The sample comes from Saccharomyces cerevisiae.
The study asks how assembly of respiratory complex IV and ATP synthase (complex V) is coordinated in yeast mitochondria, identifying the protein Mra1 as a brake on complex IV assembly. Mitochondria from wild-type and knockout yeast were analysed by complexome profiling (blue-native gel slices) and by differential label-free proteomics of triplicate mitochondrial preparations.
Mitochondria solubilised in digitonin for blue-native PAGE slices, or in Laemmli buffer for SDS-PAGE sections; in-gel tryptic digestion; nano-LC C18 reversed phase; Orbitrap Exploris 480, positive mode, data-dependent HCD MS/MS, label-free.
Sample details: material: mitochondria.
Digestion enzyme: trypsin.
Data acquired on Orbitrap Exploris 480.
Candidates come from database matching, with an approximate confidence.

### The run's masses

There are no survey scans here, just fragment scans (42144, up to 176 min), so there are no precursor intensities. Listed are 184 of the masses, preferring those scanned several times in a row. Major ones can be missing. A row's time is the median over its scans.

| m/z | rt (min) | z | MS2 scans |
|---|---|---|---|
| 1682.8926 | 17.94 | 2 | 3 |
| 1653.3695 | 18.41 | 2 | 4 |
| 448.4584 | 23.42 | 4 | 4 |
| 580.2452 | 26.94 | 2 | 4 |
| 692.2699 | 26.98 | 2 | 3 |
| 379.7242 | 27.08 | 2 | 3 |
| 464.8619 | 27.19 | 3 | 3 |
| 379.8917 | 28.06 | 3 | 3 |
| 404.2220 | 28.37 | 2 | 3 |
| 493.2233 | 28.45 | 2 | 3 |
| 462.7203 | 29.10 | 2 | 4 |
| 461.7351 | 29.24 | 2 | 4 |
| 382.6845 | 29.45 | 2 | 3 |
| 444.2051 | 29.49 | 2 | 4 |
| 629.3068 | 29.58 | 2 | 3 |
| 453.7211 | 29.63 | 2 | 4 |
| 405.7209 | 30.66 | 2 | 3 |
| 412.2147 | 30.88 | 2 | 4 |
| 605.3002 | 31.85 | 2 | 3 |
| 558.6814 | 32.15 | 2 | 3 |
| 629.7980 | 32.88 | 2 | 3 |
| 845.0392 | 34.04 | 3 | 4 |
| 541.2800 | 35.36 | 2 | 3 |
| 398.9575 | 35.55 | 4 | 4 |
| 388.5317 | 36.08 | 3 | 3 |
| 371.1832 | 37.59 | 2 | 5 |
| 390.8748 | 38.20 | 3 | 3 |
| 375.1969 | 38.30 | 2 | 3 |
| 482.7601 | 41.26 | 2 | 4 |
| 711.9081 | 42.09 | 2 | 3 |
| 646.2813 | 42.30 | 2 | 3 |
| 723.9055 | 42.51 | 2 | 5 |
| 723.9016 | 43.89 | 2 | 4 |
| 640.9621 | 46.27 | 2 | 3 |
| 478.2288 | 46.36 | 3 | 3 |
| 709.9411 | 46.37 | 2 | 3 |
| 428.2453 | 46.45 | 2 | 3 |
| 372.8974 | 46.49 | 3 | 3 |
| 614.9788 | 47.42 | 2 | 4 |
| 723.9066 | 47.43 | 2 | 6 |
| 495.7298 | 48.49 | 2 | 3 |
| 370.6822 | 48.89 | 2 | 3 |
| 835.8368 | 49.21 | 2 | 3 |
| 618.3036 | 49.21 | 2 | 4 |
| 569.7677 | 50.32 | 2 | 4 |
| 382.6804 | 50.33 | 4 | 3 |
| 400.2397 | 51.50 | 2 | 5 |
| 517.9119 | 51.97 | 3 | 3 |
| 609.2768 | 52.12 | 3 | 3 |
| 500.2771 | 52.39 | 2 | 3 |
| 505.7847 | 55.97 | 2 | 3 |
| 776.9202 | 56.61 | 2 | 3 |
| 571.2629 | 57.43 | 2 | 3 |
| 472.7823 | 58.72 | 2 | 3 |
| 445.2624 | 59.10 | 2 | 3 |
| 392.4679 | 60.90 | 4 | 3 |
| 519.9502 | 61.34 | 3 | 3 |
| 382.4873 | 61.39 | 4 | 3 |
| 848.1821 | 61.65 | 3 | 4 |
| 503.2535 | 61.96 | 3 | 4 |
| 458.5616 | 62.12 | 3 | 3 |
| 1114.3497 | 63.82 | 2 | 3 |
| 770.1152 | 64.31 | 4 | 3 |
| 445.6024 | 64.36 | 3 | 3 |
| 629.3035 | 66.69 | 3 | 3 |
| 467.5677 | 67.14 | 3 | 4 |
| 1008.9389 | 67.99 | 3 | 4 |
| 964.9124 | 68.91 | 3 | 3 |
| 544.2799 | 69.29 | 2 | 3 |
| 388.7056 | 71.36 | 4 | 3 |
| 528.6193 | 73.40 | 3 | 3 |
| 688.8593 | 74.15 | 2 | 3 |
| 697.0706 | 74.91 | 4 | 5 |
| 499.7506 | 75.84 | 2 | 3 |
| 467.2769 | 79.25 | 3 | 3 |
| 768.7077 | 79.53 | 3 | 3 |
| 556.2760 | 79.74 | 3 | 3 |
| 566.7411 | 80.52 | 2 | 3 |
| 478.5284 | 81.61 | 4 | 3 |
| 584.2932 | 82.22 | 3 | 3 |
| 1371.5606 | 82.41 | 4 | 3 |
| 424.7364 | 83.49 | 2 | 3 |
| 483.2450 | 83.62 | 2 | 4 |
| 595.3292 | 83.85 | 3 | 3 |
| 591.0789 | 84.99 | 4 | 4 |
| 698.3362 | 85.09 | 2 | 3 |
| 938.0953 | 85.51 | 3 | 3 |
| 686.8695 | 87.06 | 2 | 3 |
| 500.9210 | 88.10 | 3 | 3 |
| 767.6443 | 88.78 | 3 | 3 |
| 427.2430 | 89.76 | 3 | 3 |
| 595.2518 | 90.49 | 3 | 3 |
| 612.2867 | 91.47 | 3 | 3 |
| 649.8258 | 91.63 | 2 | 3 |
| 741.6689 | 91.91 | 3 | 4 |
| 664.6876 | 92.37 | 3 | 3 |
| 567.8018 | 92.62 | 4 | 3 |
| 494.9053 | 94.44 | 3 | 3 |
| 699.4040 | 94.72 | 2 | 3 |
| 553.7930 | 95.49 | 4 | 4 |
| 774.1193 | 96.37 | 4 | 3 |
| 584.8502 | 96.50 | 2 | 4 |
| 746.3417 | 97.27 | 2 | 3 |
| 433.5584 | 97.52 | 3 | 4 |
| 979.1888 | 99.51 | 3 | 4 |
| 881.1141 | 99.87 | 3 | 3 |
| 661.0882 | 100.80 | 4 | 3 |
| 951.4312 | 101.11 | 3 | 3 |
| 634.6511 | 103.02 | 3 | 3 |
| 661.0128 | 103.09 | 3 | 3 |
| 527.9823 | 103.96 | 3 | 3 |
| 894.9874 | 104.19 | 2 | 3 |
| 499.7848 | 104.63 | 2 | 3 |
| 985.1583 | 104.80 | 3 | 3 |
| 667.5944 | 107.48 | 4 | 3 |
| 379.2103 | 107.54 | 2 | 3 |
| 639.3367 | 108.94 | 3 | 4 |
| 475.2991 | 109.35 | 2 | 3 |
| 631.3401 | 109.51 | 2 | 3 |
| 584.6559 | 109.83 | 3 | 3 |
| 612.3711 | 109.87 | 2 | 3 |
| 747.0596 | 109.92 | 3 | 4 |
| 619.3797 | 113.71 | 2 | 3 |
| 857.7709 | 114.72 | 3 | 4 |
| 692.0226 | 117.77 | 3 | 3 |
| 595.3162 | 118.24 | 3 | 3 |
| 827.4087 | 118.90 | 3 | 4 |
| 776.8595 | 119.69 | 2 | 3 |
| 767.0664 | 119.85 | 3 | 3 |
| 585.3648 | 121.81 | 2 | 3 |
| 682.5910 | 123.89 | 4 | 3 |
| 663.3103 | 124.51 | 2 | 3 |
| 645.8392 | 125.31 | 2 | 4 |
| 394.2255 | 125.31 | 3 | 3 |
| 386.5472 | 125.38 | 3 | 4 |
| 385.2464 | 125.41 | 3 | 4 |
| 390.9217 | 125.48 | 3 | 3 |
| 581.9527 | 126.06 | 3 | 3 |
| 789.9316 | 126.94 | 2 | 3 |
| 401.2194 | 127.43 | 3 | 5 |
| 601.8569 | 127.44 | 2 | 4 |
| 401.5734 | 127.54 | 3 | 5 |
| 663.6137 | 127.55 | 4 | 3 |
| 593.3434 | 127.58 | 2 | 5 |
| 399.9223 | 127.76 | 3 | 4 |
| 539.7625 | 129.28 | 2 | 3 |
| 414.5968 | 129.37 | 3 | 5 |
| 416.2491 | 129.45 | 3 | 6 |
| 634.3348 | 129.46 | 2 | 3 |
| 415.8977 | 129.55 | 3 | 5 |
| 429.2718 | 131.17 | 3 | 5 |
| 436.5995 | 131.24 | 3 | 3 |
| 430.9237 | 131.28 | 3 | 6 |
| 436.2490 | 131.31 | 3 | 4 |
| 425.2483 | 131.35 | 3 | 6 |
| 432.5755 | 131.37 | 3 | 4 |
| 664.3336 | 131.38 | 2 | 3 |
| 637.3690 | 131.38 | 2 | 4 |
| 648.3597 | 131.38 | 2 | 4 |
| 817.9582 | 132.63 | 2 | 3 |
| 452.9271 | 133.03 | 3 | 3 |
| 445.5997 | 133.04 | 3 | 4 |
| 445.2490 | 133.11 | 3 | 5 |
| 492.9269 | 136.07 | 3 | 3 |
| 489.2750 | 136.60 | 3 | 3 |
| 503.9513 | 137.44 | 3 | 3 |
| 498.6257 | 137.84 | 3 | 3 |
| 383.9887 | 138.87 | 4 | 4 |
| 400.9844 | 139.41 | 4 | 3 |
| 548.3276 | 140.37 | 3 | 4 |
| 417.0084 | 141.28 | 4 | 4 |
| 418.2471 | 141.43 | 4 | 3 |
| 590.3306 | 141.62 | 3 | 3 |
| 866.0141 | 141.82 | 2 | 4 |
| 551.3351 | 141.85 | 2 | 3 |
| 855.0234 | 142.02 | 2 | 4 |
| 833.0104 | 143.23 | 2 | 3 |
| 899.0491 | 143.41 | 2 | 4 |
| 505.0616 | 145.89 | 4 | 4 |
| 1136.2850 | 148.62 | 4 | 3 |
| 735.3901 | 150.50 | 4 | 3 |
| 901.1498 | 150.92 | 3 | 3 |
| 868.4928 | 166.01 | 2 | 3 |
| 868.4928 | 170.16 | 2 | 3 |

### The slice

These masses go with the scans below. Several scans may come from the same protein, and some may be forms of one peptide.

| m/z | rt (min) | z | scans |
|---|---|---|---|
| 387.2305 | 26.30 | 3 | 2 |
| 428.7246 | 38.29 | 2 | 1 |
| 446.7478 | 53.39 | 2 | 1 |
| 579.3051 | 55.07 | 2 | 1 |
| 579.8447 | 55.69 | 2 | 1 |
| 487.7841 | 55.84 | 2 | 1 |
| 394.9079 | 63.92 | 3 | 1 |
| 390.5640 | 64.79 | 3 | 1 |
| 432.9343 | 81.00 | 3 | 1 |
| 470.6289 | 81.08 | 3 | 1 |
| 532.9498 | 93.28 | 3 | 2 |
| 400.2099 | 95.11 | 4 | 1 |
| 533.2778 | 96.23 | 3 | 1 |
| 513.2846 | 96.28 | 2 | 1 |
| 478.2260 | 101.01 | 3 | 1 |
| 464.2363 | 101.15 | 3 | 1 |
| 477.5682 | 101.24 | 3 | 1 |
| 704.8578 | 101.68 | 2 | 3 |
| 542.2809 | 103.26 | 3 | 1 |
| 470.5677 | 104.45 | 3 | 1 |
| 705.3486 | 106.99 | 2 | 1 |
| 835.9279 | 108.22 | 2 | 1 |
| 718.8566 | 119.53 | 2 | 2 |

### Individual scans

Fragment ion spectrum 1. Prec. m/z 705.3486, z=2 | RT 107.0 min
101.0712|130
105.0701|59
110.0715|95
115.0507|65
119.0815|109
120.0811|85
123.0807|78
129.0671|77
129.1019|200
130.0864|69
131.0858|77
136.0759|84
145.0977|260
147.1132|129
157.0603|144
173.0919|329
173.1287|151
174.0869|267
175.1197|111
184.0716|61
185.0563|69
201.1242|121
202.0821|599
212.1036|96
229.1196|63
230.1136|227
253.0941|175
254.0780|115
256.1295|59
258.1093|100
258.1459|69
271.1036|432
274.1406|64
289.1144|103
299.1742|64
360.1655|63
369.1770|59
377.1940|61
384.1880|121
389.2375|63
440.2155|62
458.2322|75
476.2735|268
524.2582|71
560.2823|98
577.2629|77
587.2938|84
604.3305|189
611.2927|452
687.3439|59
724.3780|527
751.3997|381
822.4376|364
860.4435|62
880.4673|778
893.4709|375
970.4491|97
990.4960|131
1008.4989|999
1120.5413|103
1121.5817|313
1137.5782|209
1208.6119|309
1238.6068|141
Ion assignments: y1 +K at 147.1132, y3 +LQ(deam) at 389.2375, y4 +S at 476.2735, y5 +Q at 604.3305, y6 +F at 751.3997, y7 +A at 822.4376, y8 +A at 893.4709, y9 +D at 1008.4989, y10 +I at 1121.5817, y11 +S at 1208.6119, b2 +NS at 202.0821, b3 +S at 289.1144, y1-H2O at 129.1019, y1-NH3 at 130.0864, y2-H2O at 258.1459, y9-H2O at 990.4960, b2-H2O at 184.0716, b2-NH3 at 185.0563, b3-H2O at 271.1036, b4-H2O at 384.1880, a2 at 174.0869, internal SI-CO at 173.1287, internal SI at 201.1242, internal ID at 229.1196, internal DAA at 258.1093, imm(Q) at 101.0712, imm(F) at 120.0811
Sequences that fit:
1. NSSIDAAFQSLQ(deam)K	near certain, 98%
From: ATP synthase subunit 5, mitochondrial (ATP5, P09457)

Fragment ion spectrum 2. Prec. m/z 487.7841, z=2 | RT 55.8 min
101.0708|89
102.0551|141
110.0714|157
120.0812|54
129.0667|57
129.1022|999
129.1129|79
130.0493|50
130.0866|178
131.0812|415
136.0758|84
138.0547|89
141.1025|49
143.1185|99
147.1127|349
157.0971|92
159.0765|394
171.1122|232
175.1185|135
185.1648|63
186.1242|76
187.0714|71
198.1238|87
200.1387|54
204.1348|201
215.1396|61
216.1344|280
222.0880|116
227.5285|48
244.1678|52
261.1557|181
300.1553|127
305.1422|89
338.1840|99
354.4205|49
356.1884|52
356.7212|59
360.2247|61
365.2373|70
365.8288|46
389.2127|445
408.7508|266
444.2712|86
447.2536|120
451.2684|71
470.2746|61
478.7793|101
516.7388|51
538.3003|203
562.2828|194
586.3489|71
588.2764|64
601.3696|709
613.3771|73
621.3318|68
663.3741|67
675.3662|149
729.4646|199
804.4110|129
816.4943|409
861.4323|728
Ion assignments: y1 +K at 147.1127, y2 +G at 204.1348, y4 +GQ at 389.2127, y6 +LV at 601.3696, y7 +K at 729.4646, y7 2+ at 365.2373, y8 +S at 816.4943, y8 2+ at 408.7508, y9 2+ +A at 444.2712, b2 +SA at 159.0765, b6 at 586.3489, y1-H2O at 129.1022, y1-NH3 at 130.0866, y2-H2O at 186.1242, y7-NH3 2+ at 356.7212, b4-H2O at 356.1884, a2 at 131.0812, prec-H2O 2+ at 478.7793, internal VG at 157.0971, internal SK-H2O at 198.1238, internal SK at 216.1344, imm(Q) at 101.0708
Sequences that fit:
1. SASKLVGQGK	near certain, 99%
From: ATP synthase subunit 5, mitochondrial (ATP5, P09457)

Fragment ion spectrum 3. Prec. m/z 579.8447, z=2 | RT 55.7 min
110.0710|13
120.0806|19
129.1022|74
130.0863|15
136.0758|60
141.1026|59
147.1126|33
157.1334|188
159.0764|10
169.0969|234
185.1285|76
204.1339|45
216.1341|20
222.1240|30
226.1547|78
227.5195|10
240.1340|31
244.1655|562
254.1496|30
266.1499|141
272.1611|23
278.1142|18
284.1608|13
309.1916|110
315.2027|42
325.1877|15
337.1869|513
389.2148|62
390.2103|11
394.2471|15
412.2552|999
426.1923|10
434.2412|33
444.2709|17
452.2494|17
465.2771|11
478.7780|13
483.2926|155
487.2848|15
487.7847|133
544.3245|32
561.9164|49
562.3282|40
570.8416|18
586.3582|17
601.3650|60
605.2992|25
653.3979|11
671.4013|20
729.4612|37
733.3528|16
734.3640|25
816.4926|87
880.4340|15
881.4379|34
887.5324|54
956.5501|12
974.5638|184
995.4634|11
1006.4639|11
Relative to scan 2, the neutral mass is about 184.12 Da heavier. Shared peaks include scan 2's y1, y2, y4, y6, y7, y8 and y9 2+.
Ion assignments: y1 +K at 147.1126, y2 +G at 204.1339, y4 +GQ at 389.2148, y6 +LV at 601.3650, y7 +K at 729.4612, y8 +S at 816.4926, y9 +A at 887.5324, y9 2+ at 444.2709, y10 +S at 974.5638, y10 2+ at 487.7847, y11 2+ +L at 544.3245, b2 +AL at 185.1285, b3 +S at 272.1611, b7 at 671.4013, y1-H2O at 129.1022, y1-NH3 at 130.0863, y10-H2O at 956.5501, y10-H2O 2+ at 478.7780, b3-H2O at 254.1496, b4-H2O at 325.1877, b7-H2O at 653.3979, a2 at 157.1334, a3 at 244.1655, prec-H2O 2+ at 570.8416
Sequences that fit:
1. ALSASKLVGQGK	near certain, 99%
From: ATP synthase subunit 5, mitochondrial (ATP5, P09457)

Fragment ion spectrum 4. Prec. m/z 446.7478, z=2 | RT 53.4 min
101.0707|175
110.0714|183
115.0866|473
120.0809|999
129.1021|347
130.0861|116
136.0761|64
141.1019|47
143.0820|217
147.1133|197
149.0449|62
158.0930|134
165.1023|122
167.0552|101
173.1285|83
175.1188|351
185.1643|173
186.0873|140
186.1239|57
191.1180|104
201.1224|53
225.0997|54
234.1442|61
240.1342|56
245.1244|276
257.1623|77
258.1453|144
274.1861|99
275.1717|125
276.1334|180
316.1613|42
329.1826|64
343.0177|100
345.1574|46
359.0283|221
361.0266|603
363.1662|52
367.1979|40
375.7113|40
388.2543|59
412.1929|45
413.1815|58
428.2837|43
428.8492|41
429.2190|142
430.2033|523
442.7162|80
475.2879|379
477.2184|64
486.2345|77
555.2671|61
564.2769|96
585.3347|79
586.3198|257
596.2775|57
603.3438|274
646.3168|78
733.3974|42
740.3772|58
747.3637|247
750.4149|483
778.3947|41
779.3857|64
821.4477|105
Ion assignments: y1 +K at 147.1133, y2 +Q at 275.1717, y3 +L at 388.2543, y4 +S at 475.2879, y5 +Q at 603.3438, y6 +F at 750.4149, y6 2+ at 375.7113, y7 +A at 821.4477, b2 +AA at 143.0820, y1-H2O at 129.1021, y1-NH3 at 130.0861, y2-H2O at 257.1623, y2-NH3 at 258.1453, y5-H2O at 585.3347, y5-NH3 at 586.3198, y6-NH3 at 733.3974, y6-NH3 2+ at 367.1979, a2 at 115.0866, internal SL-CO at 173.1285, internal SL at 201.1224, internal FQ at 276.1334, internal QSL at 329.1826, internal FQS-H2O at 345.1574, internal FQS at 363.1662, imm(Q) at 101.0707, imm(F) at 120.0809
Sequences that fit:
1. AAFQSLQK	near certain, 99%
From: ATP synthase subunit 5, mitochondrial (ATP5, P09457)

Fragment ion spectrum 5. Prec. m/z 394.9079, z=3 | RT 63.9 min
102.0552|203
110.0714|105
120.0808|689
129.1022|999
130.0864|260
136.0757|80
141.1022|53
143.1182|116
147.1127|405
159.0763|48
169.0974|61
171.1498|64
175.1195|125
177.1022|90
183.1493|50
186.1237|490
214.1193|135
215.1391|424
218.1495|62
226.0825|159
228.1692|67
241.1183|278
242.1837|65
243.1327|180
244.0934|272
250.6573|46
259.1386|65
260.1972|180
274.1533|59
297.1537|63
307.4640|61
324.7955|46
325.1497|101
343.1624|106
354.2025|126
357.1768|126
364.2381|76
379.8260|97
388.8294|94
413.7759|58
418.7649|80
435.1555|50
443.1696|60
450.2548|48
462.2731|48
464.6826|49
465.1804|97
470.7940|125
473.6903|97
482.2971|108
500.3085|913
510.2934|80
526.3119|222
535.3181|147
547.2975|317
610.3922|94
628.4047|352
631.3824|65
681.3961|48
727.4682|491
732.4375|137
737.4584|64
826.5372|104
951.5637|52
Ion assignments: y1 +K at 147.1127, y2 +I at 260.1972, y4 +PE(me) at 500.3085, y4 2+ at 250.6573, y5 +K at 628.4047, y6 +V at 727.4682, y6 2+ at 364.2381, y7 +V at 826.5372, y7 2+ at 413.7759, y8 2+ +N at 470.7940, y9 2+ +E at 535.3181, b2 +LE at 243.1327, b3 +N at 357.1768, y1-H2O at 129.1022, y1-NH3 at 130.0864, y2-H2O at 242.1837, y4-H2O at 482.2971, y5-H2O at 610.3922, y9-H2O 2+ at 526.3119, b9-NH3 2+ at 510.2934, a2 at 215.1391, internal NV-CO at 186.1237, internal NV at 214.1193, internal EN-H2O at 226.0825, internal VK at 228.1692, internal PE(me) at 241.1183, internal EN at 244.0934, internal ENV-H2O at 325.1497, internal ENV at 343.1624, internal PE(me)I at 354.2025, imm(E) at 102.0552
Sequences that fit:
1. LENVVKPE(me)IK	very likely, 90%
From: ATP synthase subunit 5, mitochondrial (ATP5, P09457)

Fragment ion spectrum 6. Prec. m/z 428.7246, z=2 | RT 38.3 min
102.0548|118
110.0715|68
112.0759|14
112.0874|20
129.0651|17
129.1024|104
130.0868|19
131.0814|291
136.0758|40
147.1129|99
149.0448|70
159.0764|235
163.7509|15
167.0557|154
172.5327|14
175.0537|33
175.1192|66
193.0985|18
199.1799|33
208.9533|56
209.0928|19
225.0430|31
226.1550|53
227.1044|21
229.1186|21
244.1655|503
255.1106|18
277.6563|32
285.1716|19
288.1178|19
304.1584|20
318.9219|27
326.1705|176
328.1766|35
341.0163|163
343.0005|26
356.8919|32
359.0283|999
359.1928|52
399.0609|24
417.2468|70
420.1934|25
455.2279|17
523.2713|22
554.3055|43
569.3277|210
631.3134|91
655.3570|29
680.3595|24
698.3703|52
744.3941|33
Ion assignments: y1 +K at 147.1129, y2 +P at 244.1655, y3 +D at 359.1928, y5 +PL at 569.3277, y5 2+ at 285.1716, y6 +E at 698.3703, b2 +SA at 159.0764, b3 +E at 288.1178, y1-H2O at 129.1024, y1-NH3 at 130.0868, y2-H2O at 226.1550, y6-H2O at 680.3595, a2 at 131.0814, internal PLD at 326.1705, imm(E) at 102.0548
Sequences that fit:
1. SAEPLDPK	near certain, 98%
From: ATP synthase subunit 5, mitochondrial (ATP5, P09457)

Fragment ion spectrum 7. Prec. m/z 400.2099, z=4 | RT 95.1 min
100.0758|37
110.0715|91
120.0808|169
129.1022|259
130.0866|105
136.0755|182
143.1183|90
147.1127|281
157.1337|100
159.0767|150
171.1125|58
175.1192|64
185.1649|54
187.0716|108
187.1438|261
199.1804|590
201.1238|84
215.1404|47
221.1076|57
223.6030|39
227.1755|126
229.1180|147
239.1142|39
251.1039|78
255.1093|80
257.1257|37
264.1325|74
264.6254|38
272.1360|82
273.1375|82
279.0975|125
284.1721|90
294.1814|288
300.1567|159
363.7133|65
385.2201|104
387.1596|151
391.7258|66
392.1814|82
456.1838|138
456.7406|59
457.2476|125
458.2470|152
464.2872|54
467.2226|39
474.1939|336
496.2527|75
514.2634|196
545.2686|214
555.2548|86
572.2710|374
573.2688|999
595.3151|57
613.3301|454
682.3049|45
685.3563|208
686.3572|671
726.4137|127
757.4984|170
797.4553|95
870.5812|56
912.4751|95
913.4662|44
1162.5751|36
Ion assignments: y1 +K at 147.1127, y2 +H at 284.1721, y3 +T at 385.2201, y4 +E at 514.2634, y5 +V at 613.3301, y6 +I at 726.4137, y6 2+ at 363.7133, y7 +A at 797.4553, y8 +D at 912.4751, y8 2+ at 456.7406, b2 +DR at 272.1360, b3 +N(deam) at 387.1596, b4 +S at 474.1939, b5 +V at 573.2688, b6 +I at 686.3572, y1-H2O at 129.1022, y1-NH3 at 130.0866, y4-H2O at 496.2527, y5-H2O at 595.3151, b2-NH3 at 255.1093, b4-H2O at 456.1838, b5-H2O at 555.2548, b7-H2O 2+ at 392.1814, a5 at 545.2686, internal DA-CO at 159.0767, internal DA at 187.0716, internal ID-CO at 201.1238, internal ID at 229.1180, internal TH at 239.1142, internal IDA at 300.1567, internal VETH at 467.2226, imm(H) at 110.0715
Sequences that fit:
1. DRN(deam)SVIDAIVETHK	near certain, 99%
From: ATP synthase subunit 5, mitochondrial (ATP5, P09457)

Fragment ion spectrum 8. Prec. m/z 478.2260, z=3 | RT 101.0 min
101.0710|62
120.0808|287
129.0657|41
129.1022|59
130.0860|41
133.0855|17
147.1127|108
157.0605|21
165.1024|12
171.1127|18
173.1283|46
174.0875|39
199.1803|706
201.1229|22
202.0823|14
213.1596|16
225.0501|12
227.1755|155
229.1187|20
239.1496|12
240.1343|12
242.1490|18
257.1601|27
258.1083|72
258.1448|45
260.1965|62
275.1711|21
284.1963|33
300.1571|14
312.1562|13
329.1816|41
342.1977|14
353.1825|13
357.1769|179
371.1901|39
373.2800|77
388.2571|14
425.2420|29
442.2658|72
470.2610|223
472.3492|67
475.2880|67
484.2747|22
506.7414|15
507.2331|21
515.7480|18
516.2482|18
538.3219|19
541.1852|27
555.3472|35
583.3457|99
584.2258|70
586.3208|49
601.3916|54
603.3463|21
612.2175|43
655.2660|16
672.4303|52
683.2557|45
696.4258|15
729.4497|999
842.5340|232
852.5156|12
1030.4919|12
Relative to scan 4, the neutral mass is about 540.18 Da heavier. The peaks in common include that scan's y1, y2, y3, y4 and y5. Moved by the same mass: that scan's b2 to 683.2557 (b7 here).
Ion assignments: y1 +K at 147.1127, y2 +Q at 275.1711, y3 +L at 388.2571, y4 +S at 475.2880, y5 +Q at 603.3463, y9 2+ at 516.2482, b2 +NS at 202.0823, b5 +SID(al) at 541.1852, b6 +A at 612.2175, b7 +A at 683.2557, y1-H2O at 129.1022, y1-NH3 at 130.0860, y2-H2O at 257.1601, y2-NH3 at 258.1448, y5-NH3 at 586.3208, y9-H2O 2+ at 507.2331, a2 at 174.0875, a6 at 584.2258, a7 at 655.2660, imm(Q) at 101.0710, imm(F) at 120.0808
Sequences that fit:
1. NSSIDAAFQSLQK plus an aluminium ion in place of three protons (+23.958 Da), site not determined	likely, 75%
From: ATP synthase subunit 5, mitochondrial (ATP5, P09457), if the peptide is right

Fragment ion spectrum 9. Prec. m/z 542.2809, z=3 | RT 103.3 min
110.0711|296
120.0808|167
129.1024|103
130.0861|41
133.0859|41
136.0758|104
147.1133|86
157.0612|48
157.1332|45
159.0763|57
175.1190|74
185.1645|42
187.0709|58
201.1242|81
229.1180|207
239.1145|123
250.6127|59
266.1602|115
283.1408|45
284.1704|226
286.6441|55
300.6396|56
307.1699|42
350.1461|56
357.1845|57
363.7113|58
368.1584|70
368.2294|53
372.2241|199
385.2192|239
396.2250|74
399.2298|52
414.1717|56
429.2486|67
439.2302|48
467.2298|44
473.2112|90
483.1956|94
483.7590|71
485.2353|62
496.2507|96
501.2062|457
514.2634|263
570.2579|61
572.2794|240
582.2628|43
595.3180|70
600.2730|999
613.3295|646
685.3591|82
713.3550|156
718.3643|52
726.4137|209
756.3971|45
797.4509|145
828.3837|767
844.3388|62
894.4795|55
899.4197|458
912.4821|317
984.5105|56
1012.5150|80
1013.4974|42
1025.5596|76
Against scan 7, this peptide measures about 27.01 Da heavier. Shared peaks include that scan's y2, y3, y4, y5, y6, y6 2+, y7 and y8. Shifted by that mass: that scan's b3 to 414.1717, b4 to 501.2062, b5 to 600.2730, b6 to 713.3550.
Ion assignments: y1 +K at 147.1133, y2 +H at 284.1704, y3 +T at 385.2192, y4 +E at 514.2634, y5 +V at 613.3295, y5 2+ at 307.1699, y6 +I at 726.4137, y6 2+ at 363.7113, y7 +A at 797.4509, y7 2+ at 399.2298, y8 +D at 912.4821, y9 +I at 1025.5596, b3 +(fo)-DRN at 414.1717, b4 +S at 501.2062, b5 +V at 600.2730, b5 2+ at 300.6396, b6 +I at 713.3550, b6 2+ at 357.1845, b7 +D at 828.3837, b8 +A at 899.4197, b9 +I at 1012.5150, y1-H2O at 129.1024, y1-NH3 at 130.0861, y2-H2O at 266.1602, y4-H2O at 496.2507, y5-H2O at 595.3180, y8-H2O at 894.4795, b4-H2O at 483.1956, b5-H2O at 582.2628, a4 at 473.2112, a5 at 572.2794, a6 at 685.3591, a9 at 984.5105, internal DA-CO at 159.0763, internal DA at 187.0709, internal ID-CO at 201.1242, internal ID at 229.1180, internal TH at 239.1145, internal ETH-H2O at 350.1461, internal ETH at 368.1584, imm(H) at 110.0711
Sequences that fit:
1. (fo)-DRNSVIDAIVETHK	very likely, 85%
From: ATP synthase subunit 5, mitochondrial (ATP5, P09457)

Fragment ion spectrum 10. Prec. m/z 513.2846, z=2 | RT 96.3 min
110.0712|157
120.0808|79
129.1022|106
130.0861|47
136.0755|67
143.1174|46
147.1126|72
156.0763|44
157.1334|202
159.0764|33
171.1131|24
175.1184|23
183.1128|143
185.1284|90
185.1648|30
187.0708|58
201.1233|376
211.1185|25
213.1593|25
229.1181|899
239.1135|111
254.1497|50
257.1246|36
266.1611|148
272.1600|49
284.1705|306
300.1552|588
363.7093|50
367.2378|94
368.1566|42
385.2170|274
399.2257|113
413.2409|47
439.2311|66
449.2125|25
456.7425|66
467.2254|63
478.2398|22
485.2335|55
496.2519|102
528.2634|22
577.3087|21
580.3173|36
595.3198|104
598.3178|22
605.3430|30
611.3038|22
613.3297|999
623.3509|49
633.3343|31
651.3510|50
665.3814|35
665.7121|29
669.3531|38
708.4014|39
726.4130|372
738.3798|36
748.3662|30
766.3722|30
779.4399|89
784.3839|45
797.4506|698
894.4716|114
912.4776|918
Against scan 7, the neutral mass is about 572.26 Da lighter. Shared peaks include scan 7's y2, y3, y5, y6, y6 2+, y7, y8 and y8 2+.
Ion assignments: y1 +K at 147.1126, y2 +H at 284.1705, y3 +T at 385.2170, y5 +VE at 613.3297, y6 +I at 726.4130, y6 2+ at 363.7093, y7 +A at 797.4506, y7 2+ at 399.2257, y8 +D at 912.4776, y8 2+ at 456.7425, b2 +ID at 229.1181, b3 +A at 300.1552, b4 +I at 413.2409, y1-H2O at 129.1022, y1-NH3 at 130.0861, y2-H2O at 266.1611, y4-H2O at 496.2519, y5-H2O at 595.3198, y6-H2O at 708.4014, y7-H2O at 779.4399, y8-H2O at 894.4716, a2 at 201.1233, a3 at 272.1600, internal AI-CO at 157.1334, internal DA-CO at 159.0764, internal AI at 185.1284, internal IV-CO at 185.1648, internal DA at 187.0708, internal TH-CO at 211.1185, internal IV at 213.1593, internal TH at 239.1135, internal ETH at 368.1566, internal VETH at 467.2254, imm(H) at 110.0712
Sequences that fit:
1. IDAIVETHK	near certain, 99%
From: ATP synthase subunit 5, mitochondrial (ATP5, P09457)

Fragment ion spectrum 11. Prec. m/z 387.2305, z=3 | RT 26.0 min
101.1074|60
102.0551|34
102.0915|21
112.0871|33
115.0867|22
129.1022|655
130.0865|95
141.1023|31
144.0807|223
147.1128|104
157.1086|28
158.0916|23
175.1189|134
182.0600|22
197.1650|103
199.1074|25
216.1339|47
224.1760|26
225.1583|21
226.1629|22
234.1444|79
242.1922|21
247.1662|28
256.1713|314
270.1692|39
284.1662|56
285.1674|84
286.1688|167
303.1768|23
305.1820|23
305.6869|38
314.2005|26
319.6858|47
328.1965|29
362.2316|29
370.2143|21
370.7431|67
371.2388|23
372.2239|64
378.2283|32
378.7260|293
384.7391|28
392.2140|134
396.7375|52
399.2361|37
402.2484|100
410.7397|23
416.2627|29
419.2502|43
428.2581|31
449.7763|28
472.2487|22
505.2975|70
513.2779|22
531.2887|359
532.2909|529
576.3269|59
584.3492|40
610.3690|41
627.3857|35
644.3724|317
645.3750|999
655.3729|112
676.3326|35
Ion assignments: y1 +K at 147.1128, y2 +S at 234.1444, y3 +A at 305.1820, y4 +S at 392.2140, y5 +L at 505.2975, b3 +RIE at 399.2361, b4 +K(cam) at 584.3492, b5 2+ +A at 328.1965, b6 2+ +L at 384.7391, b7 2+ +S at 428.2581, y1-H2O at 129.1022, y1-NH3 at 130.0865, y2-H2O at 216.1339, y7-H2O 2+ at 372.2239, b4-NH3 2+ at 284.1662, b5-NH3 2+ at 319.6858, b7-H2O 2+ at 419.2502, a3 at 371.2388, imm(K) at 101.1074, imm(E) at 102.0551, imm(R-NH3) at 112.0871
Sequences that fit:
1. RIEK(cam)ALSASK	likely, 75%
From: ATP synthase subunit 5, mitochondrial (ATP5, P09457), if the peptide is right

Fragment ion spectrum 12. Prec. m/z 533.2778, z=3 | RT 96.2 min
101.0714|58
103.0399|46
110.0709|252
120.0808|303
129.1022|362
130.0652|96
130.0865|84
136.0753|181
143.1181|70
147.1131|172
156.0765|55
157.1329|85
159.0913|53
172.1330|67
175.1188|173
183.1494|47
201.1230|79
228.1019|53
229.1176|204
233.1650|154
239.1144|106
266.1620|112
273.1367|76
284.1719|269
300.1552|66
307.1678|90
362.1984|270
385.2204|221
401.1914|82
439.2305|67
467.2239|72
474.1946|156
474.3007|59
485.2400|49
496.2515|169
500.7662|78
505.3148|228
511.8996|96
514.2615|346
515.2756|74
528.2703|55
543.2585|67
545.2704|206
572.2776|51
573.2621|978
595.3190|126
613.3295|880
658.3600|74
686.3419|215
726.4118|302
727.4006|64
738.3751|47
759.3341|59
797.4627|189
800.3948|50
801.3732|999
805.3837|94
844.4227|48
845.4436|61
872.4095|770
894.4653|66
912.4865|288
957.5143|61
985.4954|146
Same neutral mass as scan 7, in a different charge state. Shared peaks include that scan's b6, y1, y2, y3, y4, y5, y6 and y8.
Ion assignments: y1 +K at 147.1131, y2 +H at 284.1719, y3 +T at 385.2204, y4 +E at 514.2615, y5 +V at 613.3295, y5 2+ at 307.1678, y6 +I at 726.4118, y8 +DA at 912.4865, b4 at 474.1946, b5 +V at 573.2621, b6 +I at 686.3419, b7 +D at 801.3732, b7 2+ at 401.1914, b8 +A at 872.4095, b9 +I at 985.4954, y1-H2O at 129.1022, y1-NH3 at 130.0865, y2-H2O at 266.1620, y4-H2O at 496.2515, y5-H2O at 595.3190, y8-H2O at 894.4653, a5 at 545.2704, internal ID-CO at 201.1230, internal ID at 229.1176, internal TH at 239.1144, internal IDA at 300.1552, internal VETH at 467.2239, imm(H) at 110.0709
Sequences that fit:
1. DRN(deam)SVIDAIVETHK	very likely, 95%
From: ATP synthase subunit 5, mitochondrial (ATP5, P09457)

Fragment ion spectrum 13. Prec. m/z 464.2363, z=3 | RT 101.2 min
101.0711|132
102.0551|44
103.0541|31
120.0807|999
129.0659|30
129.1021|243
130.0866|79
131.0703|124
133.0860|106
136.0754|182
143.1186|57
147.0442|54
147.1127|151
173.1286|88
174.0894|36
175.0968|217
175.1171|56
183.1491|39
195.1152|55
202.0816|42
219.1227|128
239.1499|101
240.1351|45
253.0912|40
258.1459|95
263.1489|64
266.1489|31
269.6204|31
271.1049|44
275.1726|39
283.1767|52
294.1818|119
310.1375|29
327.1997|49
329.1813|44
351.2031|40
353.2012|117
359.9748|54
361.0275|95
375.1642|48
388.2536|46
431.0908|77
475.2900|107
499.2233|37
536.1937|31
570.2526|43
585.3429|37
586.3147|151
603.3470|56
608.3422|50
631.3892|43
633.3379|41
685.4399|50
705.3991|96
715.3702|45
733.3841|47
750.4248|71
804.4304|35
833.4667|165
Relative to scan 4, this peptide measures about 498.21 Da heavier. Recurring here: scan 4's y1, y2, y3, y4, y5 and y6.
Ion assignments: y1 +K at 147.1127, y2 +Q at 275.1726, y3 +L at 388.2536, y4 +S at 475.2900, y5 +Q at 603.3470, y6 +F at 750.4248, b2 +NS at 202.0816, b3 +S(-h2o) at 271.1049, b5 +ID at 499.2233, b6 +A at 570.2526, y1-H2O at 129.1021, y1-NH3 at 130.0866, y2-NH3 at 258.1459, y5-H2O at 585.3429, y5-NH3 at 586.3147, y6-NH3 at 733.3841, y7-NH3 at 804.4304, b3-H2O at 253.0912, a2 at 174.0894, internal QSL at 329.1813, imm(Q) at 101.0711, imm(F) at 120.0807
Sequences that fit:
1. NSS(-h2o)IDAAFQSLQK	likely, 65%
2. NSSID(-h2o)AAFQSLQK	long shot, 20%
3. NS(-h2o)SIDAAFQSLQK	long shot, 5%
From: ATP synthase subunit 5, mitochondrial (ATP5, P09457)

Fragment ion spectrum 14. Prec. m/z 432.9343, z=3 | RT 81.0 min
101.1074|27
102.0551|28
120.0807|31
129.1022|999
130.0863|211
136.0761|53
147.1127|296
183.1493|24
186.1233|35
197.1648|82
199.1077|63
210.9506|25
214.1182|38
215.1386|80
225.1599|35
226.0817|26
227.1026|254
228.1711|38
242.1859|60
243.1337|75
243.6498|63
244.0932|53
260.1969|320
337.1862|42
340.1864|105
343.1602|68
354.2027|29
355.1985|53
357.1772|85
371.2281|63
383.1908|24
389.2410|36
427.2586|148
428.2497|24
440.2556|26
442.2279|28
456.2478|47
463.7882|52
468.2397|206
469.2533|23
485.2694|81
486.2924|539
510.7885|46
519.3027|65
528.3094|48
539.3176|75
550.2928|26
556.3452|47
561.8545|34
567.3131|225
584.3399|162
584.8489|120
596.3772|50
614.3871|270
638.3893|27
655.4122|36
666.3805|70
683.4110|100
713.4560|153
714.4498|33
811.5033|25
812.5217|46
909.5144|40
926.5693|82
Against scan 5, the neutral mass is about 114.08 Da heavier. Shared peaks include scan 5's y1 and y2. Moved by the same mass: scan 5's y4 to 614.3871 (y5 here).
Ion assignments: y1 +K at 147.1127, y2 +I at 260.1969, y3 +E at 389.2410, y4 +P at 486.2924, y4 2+ at 243.6498, y5 +K at 614.3871, y6 +V at 713.4560, y7 +V at 812.5217, y8 +N at 926.5693, y8 2+ at 463.7882, y9 2+ +E at 528.3094, y10 2+ +L at 584.8489, b2 +KL at 242.1859, b3 +E at 371.2281, b4 +N at 485.2694, b5 +V at 584.3399, b6 +V at 683.4110, b7 +K at 811.5033, b9 2+ +PE at 519.3027, y1-H2O at 129.1022, y1-NH3 at 130.0863, y5-H2O at 596.3772, b2-NH3 at 225.1599, b3-NH3 at 354.2027, b4-NH3 at 468.2397, b5-NH3 at 567.3131, b6-NH3 at 666.3805, b9-NH3 2+ at 510.7885, a1 at 101.1074, a5 at 556.3452, a6 at 655.4122, prec-NH3 3+ at 427.2586, internal NV-CO at 186.1233, internal PE-CO at 199.1077, internal NV at 214.1182, internal LE-CO at 215.1386, internal EN-H2O at 226.0817, internal PE at 227.1026, internal VK at 228.1711, internal LE at 243.1337, internal EN at 244.0932, internal KPE-H2O at 337.1862, internal PEI at 340.1864, internal ENV at 343.1602, internal KPE at 355.1985, internal LEN at 357.1772, internal ENVV at 442.2279, internal LENV at 456.2478, imm(E) at 102.0551
Sequences that fit:
1. KLENVVKPEIK	near certain, 99%
From: ATP synthase subunit 5, mitochondrial (ATP5, P09457)

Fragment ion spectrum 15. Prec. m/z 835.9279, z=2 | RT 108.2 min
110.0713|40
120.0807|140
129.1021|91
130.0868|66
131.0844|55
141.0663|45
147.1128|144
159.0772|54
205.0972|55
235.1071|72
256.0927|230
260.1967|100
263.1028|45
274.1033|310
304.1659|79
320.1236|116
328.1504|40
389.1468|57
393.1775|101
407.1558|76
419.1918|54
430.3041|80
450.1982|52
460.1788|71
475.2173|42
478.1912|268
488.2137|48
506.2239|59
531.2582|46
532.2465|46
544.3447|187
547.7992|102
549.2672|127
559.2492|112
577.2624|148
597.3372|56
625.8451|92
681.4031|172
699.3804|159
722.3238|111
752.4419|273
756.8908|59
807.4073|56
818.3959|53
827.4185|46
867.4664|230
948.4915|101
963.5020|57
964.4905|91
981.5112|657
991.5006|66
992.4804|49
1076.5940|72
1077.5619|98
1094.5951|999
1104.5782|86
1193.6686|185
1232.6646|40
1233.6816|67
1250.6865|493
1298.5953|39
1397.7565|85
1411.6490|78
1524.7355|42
Ion assignments: y1 +K at 147.1128, y2 +L at 260.1967, y4 +GL at 430.3041, y5 +N at 544.3447, y6 +H at 681.4031, y7 +A at 752.4419, y8 +D at 867.4664, y9 +N at 981.5112, y10 +L at 1094.5951, y10 2+ at 547.7992, y11 +V at 1193.6686, y11 2+ at 597.3372, y12 +G at 1250.6865, y12 2+ at 625.8451, y13 +F at 1397.7565, y13 2+ at 699.3804, y14 2+ +D at 756.8908, b2 +AS at 159.0772, b3 +D at 274.1033, b5 +FG at 478.1912, b6 +V at 577.2624, b14 at 1411.6490, b15 +L at 1524.7355, y1-H2O at 129.1021, y1-NH3 at 130.0868, y9-H2O at 963.5020, y9-NH3 at 964.4905, y10-H2O at 1076.5940, y10-NH3 at 1077.5619, y12-H2O at 1232.6646, b2-H2O at 141.0663, b3-H2O at 256.0927, b5-H2O at 460.1788, b6-H2O at 559.2492, a5 at 450.1982, a6 at 549.2672, prec-NH3 2+ at 827.4185, internal FG at 205.0972, internal DF-CO at 235.1071, internal DF at 263.1028, internal FGV at 304.1659, internal DFG at 320.1236, internal SDFG at 407.1558, internal DFGV at 419.1918, imm(H) at 110.0713, imm(F) at 120.0807
Sequences that fit:
1. ASDFGVLNDAHNGLLK	near certain, 99%
From: ATP synthase subunit 5, mitochondrial (ATP5, P09457)

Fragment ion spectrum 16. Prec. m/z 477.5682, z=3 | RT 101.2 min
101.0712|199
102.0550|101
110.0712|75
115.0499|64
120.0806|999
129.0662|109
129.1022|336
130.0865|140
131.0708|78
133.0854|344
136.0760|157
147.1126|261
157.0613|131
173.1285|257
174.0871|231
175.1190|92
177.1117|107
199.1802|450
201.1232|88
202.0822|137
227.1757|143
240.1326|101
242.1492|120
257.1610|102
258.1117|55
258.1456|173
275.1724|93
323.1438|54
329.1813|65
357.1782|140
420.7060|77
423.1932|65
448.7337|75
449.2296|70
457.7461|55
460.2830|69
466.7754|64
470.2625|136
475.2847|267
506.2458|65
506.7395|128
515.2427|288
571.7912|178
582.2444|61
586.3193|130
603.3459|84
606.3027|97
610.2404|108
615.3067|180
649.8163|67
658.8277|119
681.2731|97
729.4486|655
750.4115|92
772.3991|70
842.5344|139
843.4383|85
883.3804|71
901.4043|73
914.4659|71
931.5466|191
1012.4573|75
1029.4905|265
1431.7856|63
Ion assignments: -
Sequences that fit: unknown

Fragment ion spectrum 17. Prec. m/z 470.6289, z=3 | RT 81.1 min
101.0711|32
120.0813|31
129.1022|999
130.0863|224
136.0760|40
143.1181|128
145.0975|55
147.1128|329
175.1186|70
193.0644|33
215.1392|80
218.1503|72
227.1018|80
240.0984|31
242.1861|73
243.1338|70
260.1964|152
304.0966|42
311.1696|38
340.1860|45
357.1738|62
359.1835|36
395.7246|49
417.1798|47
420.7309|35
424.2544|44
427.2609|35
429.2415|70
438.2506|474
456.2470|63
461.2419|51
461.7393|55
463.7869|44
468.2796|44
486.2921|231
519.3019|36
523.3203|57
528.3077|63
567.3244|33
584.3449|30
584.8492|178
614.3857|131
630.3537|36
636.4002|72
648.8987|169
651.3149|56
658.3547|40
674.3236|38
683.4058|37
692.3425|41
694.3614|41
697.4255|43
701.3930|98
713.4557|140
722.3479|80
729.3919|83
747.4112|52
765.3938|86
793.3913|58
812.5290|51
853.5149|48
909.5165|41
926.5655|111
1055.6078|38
Relative to scan 14, this peptide measures about 113.08 Da heavier. The peaks in common include scan 14's y4, y5, y6, y7, y8, y8 2+, y9 2+ and y10 2+. Shifted by that mass: that scan's b5 to 697.4255 (b6 here).
Ion assignments: y1 +K at 147.1128, y2 +I at 260.1964, y4 +PE at 486.2921, y5 +K at 614.3857, y6 +V at 713.4557, y7 +V at 812.5290, y8 +N at 926.5655, y8 2+ at 463.7869, y9 +E at 1055.6078, y9 2+ at 528.3077, y10 2+ +L at 584.8492, y11 2+ +K at 648.8987, b2 +LK at 242.1861, b6 at 697.4255, y1-H2O at 129.1022, y1-NH3 at 130.0863, y4-H2O at 468.2796, y9-H2O 2+ at 519.3019, internal PEI at 340.1860, internal LEN at 357.1738, internal LENV at 456.2470
Sequences that fit:
1. LKLENVVKPEIK	near certain, 99%
From: ATP synthase subunit 5, mitochondrial (ATP5, P09457)

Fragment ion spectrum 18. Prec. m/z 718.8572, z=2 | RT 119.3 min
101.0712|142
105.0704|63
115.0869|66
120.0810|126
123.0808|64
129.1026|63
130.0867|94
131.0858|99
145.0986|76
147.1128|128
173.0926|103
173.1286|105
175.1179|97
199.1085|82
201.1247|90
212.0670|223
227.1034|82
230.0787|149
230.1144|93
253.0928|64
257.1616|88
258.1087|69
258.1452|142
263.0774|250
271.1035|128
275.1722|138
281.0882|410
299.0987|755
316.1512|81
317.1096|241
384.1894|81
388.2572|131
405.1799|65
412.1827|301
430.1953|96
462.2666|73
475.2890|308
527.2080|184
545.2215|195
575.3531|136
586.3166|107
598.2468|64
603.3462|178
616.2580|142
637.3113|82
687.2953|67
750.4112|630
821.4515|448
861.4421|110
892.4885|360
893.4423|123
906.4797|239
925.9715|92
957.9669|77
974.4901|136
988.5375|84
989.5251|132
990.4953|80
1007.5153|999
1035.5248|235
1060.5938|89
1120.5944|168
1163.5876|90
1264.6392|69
Relative to scan 4, this peptide measures about 544.22 Da heavier. Shared peaks include scan 4's y1, y2, y3, y4, y5, y6 and y7. Moved by the same mass: that scan's b2 to 687.2953 (b7 here).
Ion assignments: y1 +K at 147.1128, y2 +Q at 275.1722, y3 +L at 388.2572, y4 +S at 475.2890, y5 +Q at 603.3462, y6 +F at 750.4112, y7 +A at 821.4515, y8 +A at 892.4885, y9 +D at 1007.5153, y10 +I at 1120.5944, b2 +(fo)-NS at 230.0787, b3 +S at 317.1096, b4 +I at 430.1953, b5 +D at 545.2215, b6 +A at 616.2580, b7 +A at 687.2953, y1-H2O at 129.1026, y1-NH3 at 130.0867, y2-H2O at 257.1616, y2-NH3 at 258.1452, y5-NH3 at 586.3166, y9-NH3 at 990.4953, b2-H2O at 212.0670, b3-H2O at 299.0987, b4-H2O at 412.1827, b5-H2O at 527.2080, b6-H2O at 598.2468, internal SI-CO at 173.1286, internal SI at 201.1247, internal DAA at 258.1087, internal SID at 316.1512, internal DAAF at 405.1799, imm(Q) at 101.0712, imm(F) at 120.0810
Sequences that fit:
1. (fo)-NSSIDAAFQSLQK	very likely, 90%
From: ATP synthase subunit 5, mitochondrial (ATP5, P09457)

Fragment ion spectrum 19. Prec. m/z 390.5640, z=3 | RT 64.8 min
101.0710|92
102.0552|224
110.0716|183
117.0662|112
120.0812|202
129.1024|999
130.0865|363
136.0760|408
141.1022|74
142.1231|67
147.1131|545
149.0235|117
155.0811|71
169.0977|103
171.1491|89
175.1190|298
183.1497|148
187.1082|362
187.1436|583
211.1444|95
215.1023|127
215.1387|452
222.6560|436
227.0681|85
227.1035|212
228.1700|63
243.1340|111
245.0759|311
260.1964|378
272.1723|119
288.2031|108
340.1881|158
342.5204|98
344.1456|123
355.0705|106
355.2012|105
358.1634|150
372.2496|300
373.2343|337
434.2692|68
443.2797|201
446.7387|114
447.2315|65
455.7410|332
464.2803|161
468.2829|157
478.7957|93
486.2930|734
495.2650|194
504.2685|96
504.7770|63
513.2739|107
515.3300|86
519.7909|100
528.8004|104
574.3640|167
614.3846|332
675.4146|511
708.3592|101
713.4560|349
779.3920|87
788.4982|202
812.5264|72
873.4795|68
Compared with scan 5, the neutral mass is about 13.03 Da lighter. Recurring here: scan 5's b2, y1 and y2. Moved by the same mass, divided by the ion's charge: scan 5's y8 2+ to 464.2803, y9 2+ to 528.8004.
Ion assignments: y1 +K at 147.1131, y2 +I at 260.1964, y4 +PE at 486.2930, y5 +K at 614.3846, y6 +V at 713.4560, y7 +V at 812.5264, y8 2+ +N(deam) at 464.2803, y9 2+ +E at 528.8004, b2 +LE at 243.1340, b3 +N(deam) at 358.1634, b8 2+ at 455.7410, y1-H2O at 129.1024, y1-NH3 at 130.0865, y4-H2O at 468.2829, y9-H2O 2+ at 519.7909, b8-H2O 2+ at 446.7387, b8-NH3 2+ at 447.2315, a2 at 215.1387, internal PEI at 340.1881, internal EN(deam)V at 344.1456, imm(E) at 102.0552
Sequences that fit:
1. LEN(deam)VVKPEIK	near certain, 99%
From: ATP synthase subunit 5, mitochondrial (ATP5, P09457)

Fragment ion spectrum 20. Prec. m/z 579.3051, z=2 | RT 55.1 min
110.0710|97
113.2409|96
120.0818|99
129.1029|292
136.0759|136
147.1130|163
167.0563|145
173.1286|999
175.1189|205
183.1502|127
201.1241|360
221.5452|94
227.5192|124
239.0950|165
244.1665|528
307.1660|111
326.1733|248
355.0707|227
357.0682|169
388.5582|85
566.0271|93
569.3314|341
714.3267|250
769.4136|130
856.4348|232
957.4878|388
Against scan 6, this peptide measures about 301.16 Da heavier. The peaks in common include scan 6's y1, y2 and y5.
Ion assignments: y1 +K at 147.1130, y2 +P at 244.1665, y5 +PLD at 569.3314, y7 +AE at 769.4136, y8 +S at 856.4348, y9 +T at 957.4878, b2 +TV at 201.1241, y1-H2O at 129.1029, a2 at 173.1286, internal PLD at 326.1733
Sequences that fit:
1. TVTSAEPLDPK	near certain, 99%
From: ATP synthase subunit 5, mitochondrial (ATP5, P09457)

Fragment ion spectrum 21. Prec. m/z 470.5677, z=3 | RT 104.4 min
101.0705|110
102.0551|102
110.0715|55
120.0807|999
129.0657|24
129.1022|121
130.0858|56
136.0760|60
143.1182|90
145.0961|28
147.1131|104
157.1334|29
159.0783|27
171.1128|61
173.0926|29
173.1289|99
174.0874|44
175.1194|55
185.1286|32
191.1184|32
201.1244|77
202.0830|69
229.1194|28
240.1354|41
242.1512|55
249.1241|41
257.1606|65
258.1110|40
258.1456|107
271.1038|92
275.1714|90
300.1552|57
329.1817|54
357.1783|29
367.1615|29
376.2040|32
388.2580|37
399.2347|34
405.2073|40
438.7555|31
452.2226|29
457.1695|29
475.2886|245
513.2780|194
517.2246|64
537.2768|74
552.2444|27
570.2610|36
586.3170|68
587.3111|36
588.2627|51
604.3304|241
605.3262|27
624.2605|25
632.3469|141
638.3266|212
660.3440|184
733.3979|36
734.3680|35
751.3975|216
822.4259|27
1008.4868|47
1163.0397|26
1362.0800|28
The same neutral mass as scan 1, in a different charge state, but 3 min earlier. A modification may sit on another residue here, which would move the fragments between the two sites. Recurring here: that scan's b2, y1, y5, y6 and y7.
Ion assignments: y1 +K at 147.1131, y2 +Q at 275.1714, y3 +L at 388.2580, y4 +S at 475.2886, y5 +Q(deam) at 604.3304, y6 +F at 751.3975, y6 2+ at 376.2040, y7 +A at 822.4259, b2 +NS at 202.0830, b5 +SID at 517.2246, b6 +A at 588.2627, y1-H2O at 129.1022, y1-NH3 at 130.0858, y2-H2O at 257.1606, y2-NH3 at 258.1456, y5-H2O at 586.3170, y5-NH3 at 587.3111, y6-NH3 at 734.3680, b3-H2O at 271.1038, a2 at 174.0874, internal SI-CO at 173.1289, internal SI at 201.1244, internal ID at 229.1194, internal LQ at 242.1512, internal DAA at 258.1110, internal IDA at 300.1552, internal SLQ at 329.1817, imm(Q) at 101.0705, imm(F) at 120.0807
Sequences that fit:
1. NSSIDAAFQ(deam)SLQK	near certain, 99%
From: ATP synthase subunit 5, mitochondrial (ATP5, P09457)

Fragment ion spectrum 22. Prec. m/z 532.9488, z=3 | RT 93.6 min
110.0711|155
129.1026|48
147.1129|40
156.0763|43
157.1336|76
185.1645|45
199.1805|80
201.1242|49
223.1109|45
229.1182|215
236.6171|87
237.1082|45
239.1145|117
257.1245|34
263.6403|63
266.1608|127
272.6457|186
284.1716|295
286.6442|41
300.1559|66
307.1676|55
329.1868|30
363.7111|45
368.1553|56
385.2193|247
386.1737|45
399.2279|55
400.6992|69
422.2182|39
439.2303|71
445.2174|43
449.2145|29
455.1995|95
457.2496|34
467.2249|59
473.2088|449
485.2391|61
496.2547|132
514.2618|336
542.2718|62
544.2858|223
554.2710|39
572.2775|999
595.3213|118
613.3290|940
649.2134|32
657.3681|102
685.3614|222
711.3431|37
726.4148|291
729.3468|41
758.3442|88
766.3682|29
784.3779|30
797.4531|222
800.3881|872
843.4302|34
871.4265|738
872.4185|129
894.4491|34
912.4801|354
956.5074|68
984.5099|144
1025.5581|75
Against scan 7, this peptide measures about 0.99 Da lighter. Recurring here: that scan's y2, y3, y4, y5, y6, y6 2+, y7 and y8. Shifted by that mass: that scan's b3 to 386.1737, b4 to 473.2088, b5 to 572.2775, b6 to 685.3614.
Ion assignments: y1 +K at 147.1129, y2 +H at 284.1716, y3 +T at 385.2193, y4 +E at 514.2618, y5 +V at 613.3290, y5 2+ at 307.1676, y6 +I at 726.4148, y6 2+ at 363.7111, y7 +A at 797.4531, y7 2+ at 399.2279, y8 +D at 912.4801, y9 +I at 1025.5581, b3 +DRN at 386.1737, b4 +S at 473.2088, b4 2+ at 237.1082, b5 +V at 572.2775, b5 2+ at 286.6442, b6 +I at 685.3614, b7 +D at 800.3881, b7 2+ at 400.6992, b8 +A at 871.4265, b9 +I at 984.5099, y1-H2O at 129.1026, y2-H2O at 266.1608, y4-H2O at 496.2547, y5-H2O at 595.3213, b4-H2O at 455.1995, b5-H2O at 554.2710, a4 at 445.2174, a5 at 544.2858, a6 at 657.3681, a8 at 843.4302, internal ID-CO at 201.1242, internal ID at 229.1182, internal TH at 239.1145, internal IDA at 300.1559, internal ETH at 368.1553, internal RNSV at 457.2496, internal VETH at 467.2249, imm(H) at 110.0711
Sequences that fit:
1. DRNSVIDAIVETHK	near certain, 99%
From: ATP synthase subunit 5, mitochondrial (ATP5, P09457)

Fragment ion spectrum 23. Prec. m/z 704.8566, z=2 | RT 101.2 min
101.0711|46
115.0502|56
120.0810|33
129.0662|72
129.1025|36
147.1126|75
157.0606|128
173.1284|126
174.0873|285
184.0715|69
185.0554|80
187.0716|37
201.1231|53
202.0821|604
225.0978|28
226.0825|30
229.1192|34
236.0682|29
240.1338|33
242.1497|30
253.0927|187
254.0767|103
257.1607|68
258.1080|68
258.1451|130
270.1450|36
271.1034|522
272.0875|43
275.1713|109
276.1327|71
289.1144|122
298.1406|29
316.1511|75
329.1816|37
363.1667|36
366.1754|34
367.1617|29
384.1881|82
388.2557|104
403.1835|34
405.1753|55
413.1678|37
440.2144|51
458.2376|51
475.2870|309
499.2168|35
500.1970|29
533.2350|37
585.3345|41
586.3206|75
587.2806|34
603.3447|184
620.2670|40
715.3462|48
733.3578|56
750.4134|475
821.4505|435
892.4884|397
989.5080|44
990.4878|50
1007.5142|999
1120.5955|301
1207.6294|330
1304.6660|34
Against scan 21, this peptide measures about 0.98 Da lighter. Recurring here: that scan's b2, y1, y2, y3 and y4. Moved by the same mass: scan 21's y5 to 603.3447, y6 to 750.4134, y7 to 821.4505.
Ion assignments: y1 +K at 147.1126, y2 +Q at 275.1713, y3 +L at 388.2557, y4 +S at 475.2870, y5 +Q at 603.3447, y6 +F at 750.4134, y7 +A at 821.4505, y8 +A at 892.4884, y9 +D at 1007.5142, y10 +I at 1120.5955, y11 +S at 1207.6294, b2 +NS at 202.0821, b3 +S at 289.1144, y1-H2O at 129.1025, y2-H2O at 257.1607, y2-NH3 at 258.1451, y5-H2O at 585.3345, y5-NH3 at 586.3206, y9-H2O at 989.5080, y9-NH3 at 990.4878, b2-H2O at 184.0715, b2-NH3 at 185.0554, b3-H2O at 271.1034, b3-NH3 at 272.0875, b4-H2O at 384.1881, b5-H2O at 499.2168, b5-NH3 at 500.1970, a2 at 174.0873, internal SI-CO at 173.1284, internal DA at 187.0716, internal SI at 201.1231, internal ID at 229.1192, internal LQ at 242.1497, internal DAA at 258.1080, internal FQ at 276.1327, internal SID-H2O at 298.1406, internal SID at 316.1511, internal QSL at 329.1816, internal FQS at 363.1667, internal SSID at 403.1835, internal DAAF at 405.1753, imm(Q) at 101.0711, imm(F) at 120.0810
Sequences that fit:
1. NSSIDAAFQSLQK	near certain, 99%
From: ATP synthase subunit 5, mitochondrial (ATP5, P09457)

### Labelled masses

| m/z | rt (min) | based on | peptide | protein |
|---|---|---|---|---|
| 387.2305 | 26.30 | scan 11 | RIEK(cam)ALSASK (uncertain) | ATP5, if the peptide is right |
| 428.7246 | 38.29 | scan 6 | SAEPLDPK | ATP5 |
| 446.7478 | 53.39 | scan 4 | AAFQSLQK | ATP5 |
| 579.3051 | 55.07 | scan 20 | TVTSAEPLDPK | ATP5 |
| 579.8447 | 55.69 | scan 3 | ALSASKLVGQGK | ATP5 |
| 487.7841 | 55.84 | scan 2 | SASKLVGQGK | ATP5 |
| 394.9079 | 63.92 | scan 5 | LENVVKPE(me)IK | ATP5 |
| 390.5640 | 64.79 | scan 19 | LEN(deam)VVKPEIK | ATP5 |
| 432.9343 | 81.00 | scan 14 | KLENVVKPEIK | ATP5 |
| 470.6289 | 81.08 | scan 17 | LKLENVVKPEIK | ATP5 |
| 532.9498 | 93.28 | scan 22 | DRNSVIDAIVETHK | ATP5 |
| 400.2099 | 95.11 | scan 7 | DRN(deam)SVIDAIVETHK | ATP5 |
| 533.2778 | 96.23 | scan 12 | DRN(deam)SVIDAIVETHK | ATP5 |
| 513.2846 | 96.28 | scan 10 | IDAIVETHK | ATP5 |
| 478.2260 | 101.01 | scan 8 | NSSIDAAFQSLQK, carrying an aluminium ion in place of three protons (+23.958 Da) at an undetermined site (uncertain) | ATP5, if the peptide is right |
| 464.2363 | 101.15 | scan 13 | NSS(-h2o)IDAAFQSLQK (site uncertain) | ATP5 |
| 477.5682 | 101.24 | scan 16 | not assigned | - |
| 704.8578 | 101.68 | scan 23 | NSSIDAAFQSLQK | ATP5 |
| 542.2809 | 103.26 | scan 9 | (fo)-DRNSVIDAIVETHK | ATP5 |
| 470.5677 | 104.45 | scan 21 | NSSIDAAFQ(deam)SLQK | ATP5 |
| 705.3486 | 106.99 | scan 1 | NSSIDAAFQSLQ(deam)K | ATP5 |
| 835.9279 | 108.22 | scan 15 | ASDFGVLNDAHNGLLK | ATP5 |
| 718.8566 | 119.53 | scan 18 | (fo)-NSSIDAAFQSLQK | ATP5 |

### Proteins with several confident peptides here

- Scans 1, 2, 3, 4, 5, 6, 7, 9, 10, 12, 13, 14, 15, 17, 18, 19, 20, 21, 22 and 23: 12 peptides of ATP synthase subunit 5, mitochondrial (ATP5, P09457). These scans cover residues 47-59, 83-96, 122-137, 139-149, 157-168 and 170-181 of its 212 residues. Scans 8 and 11 may belong here too.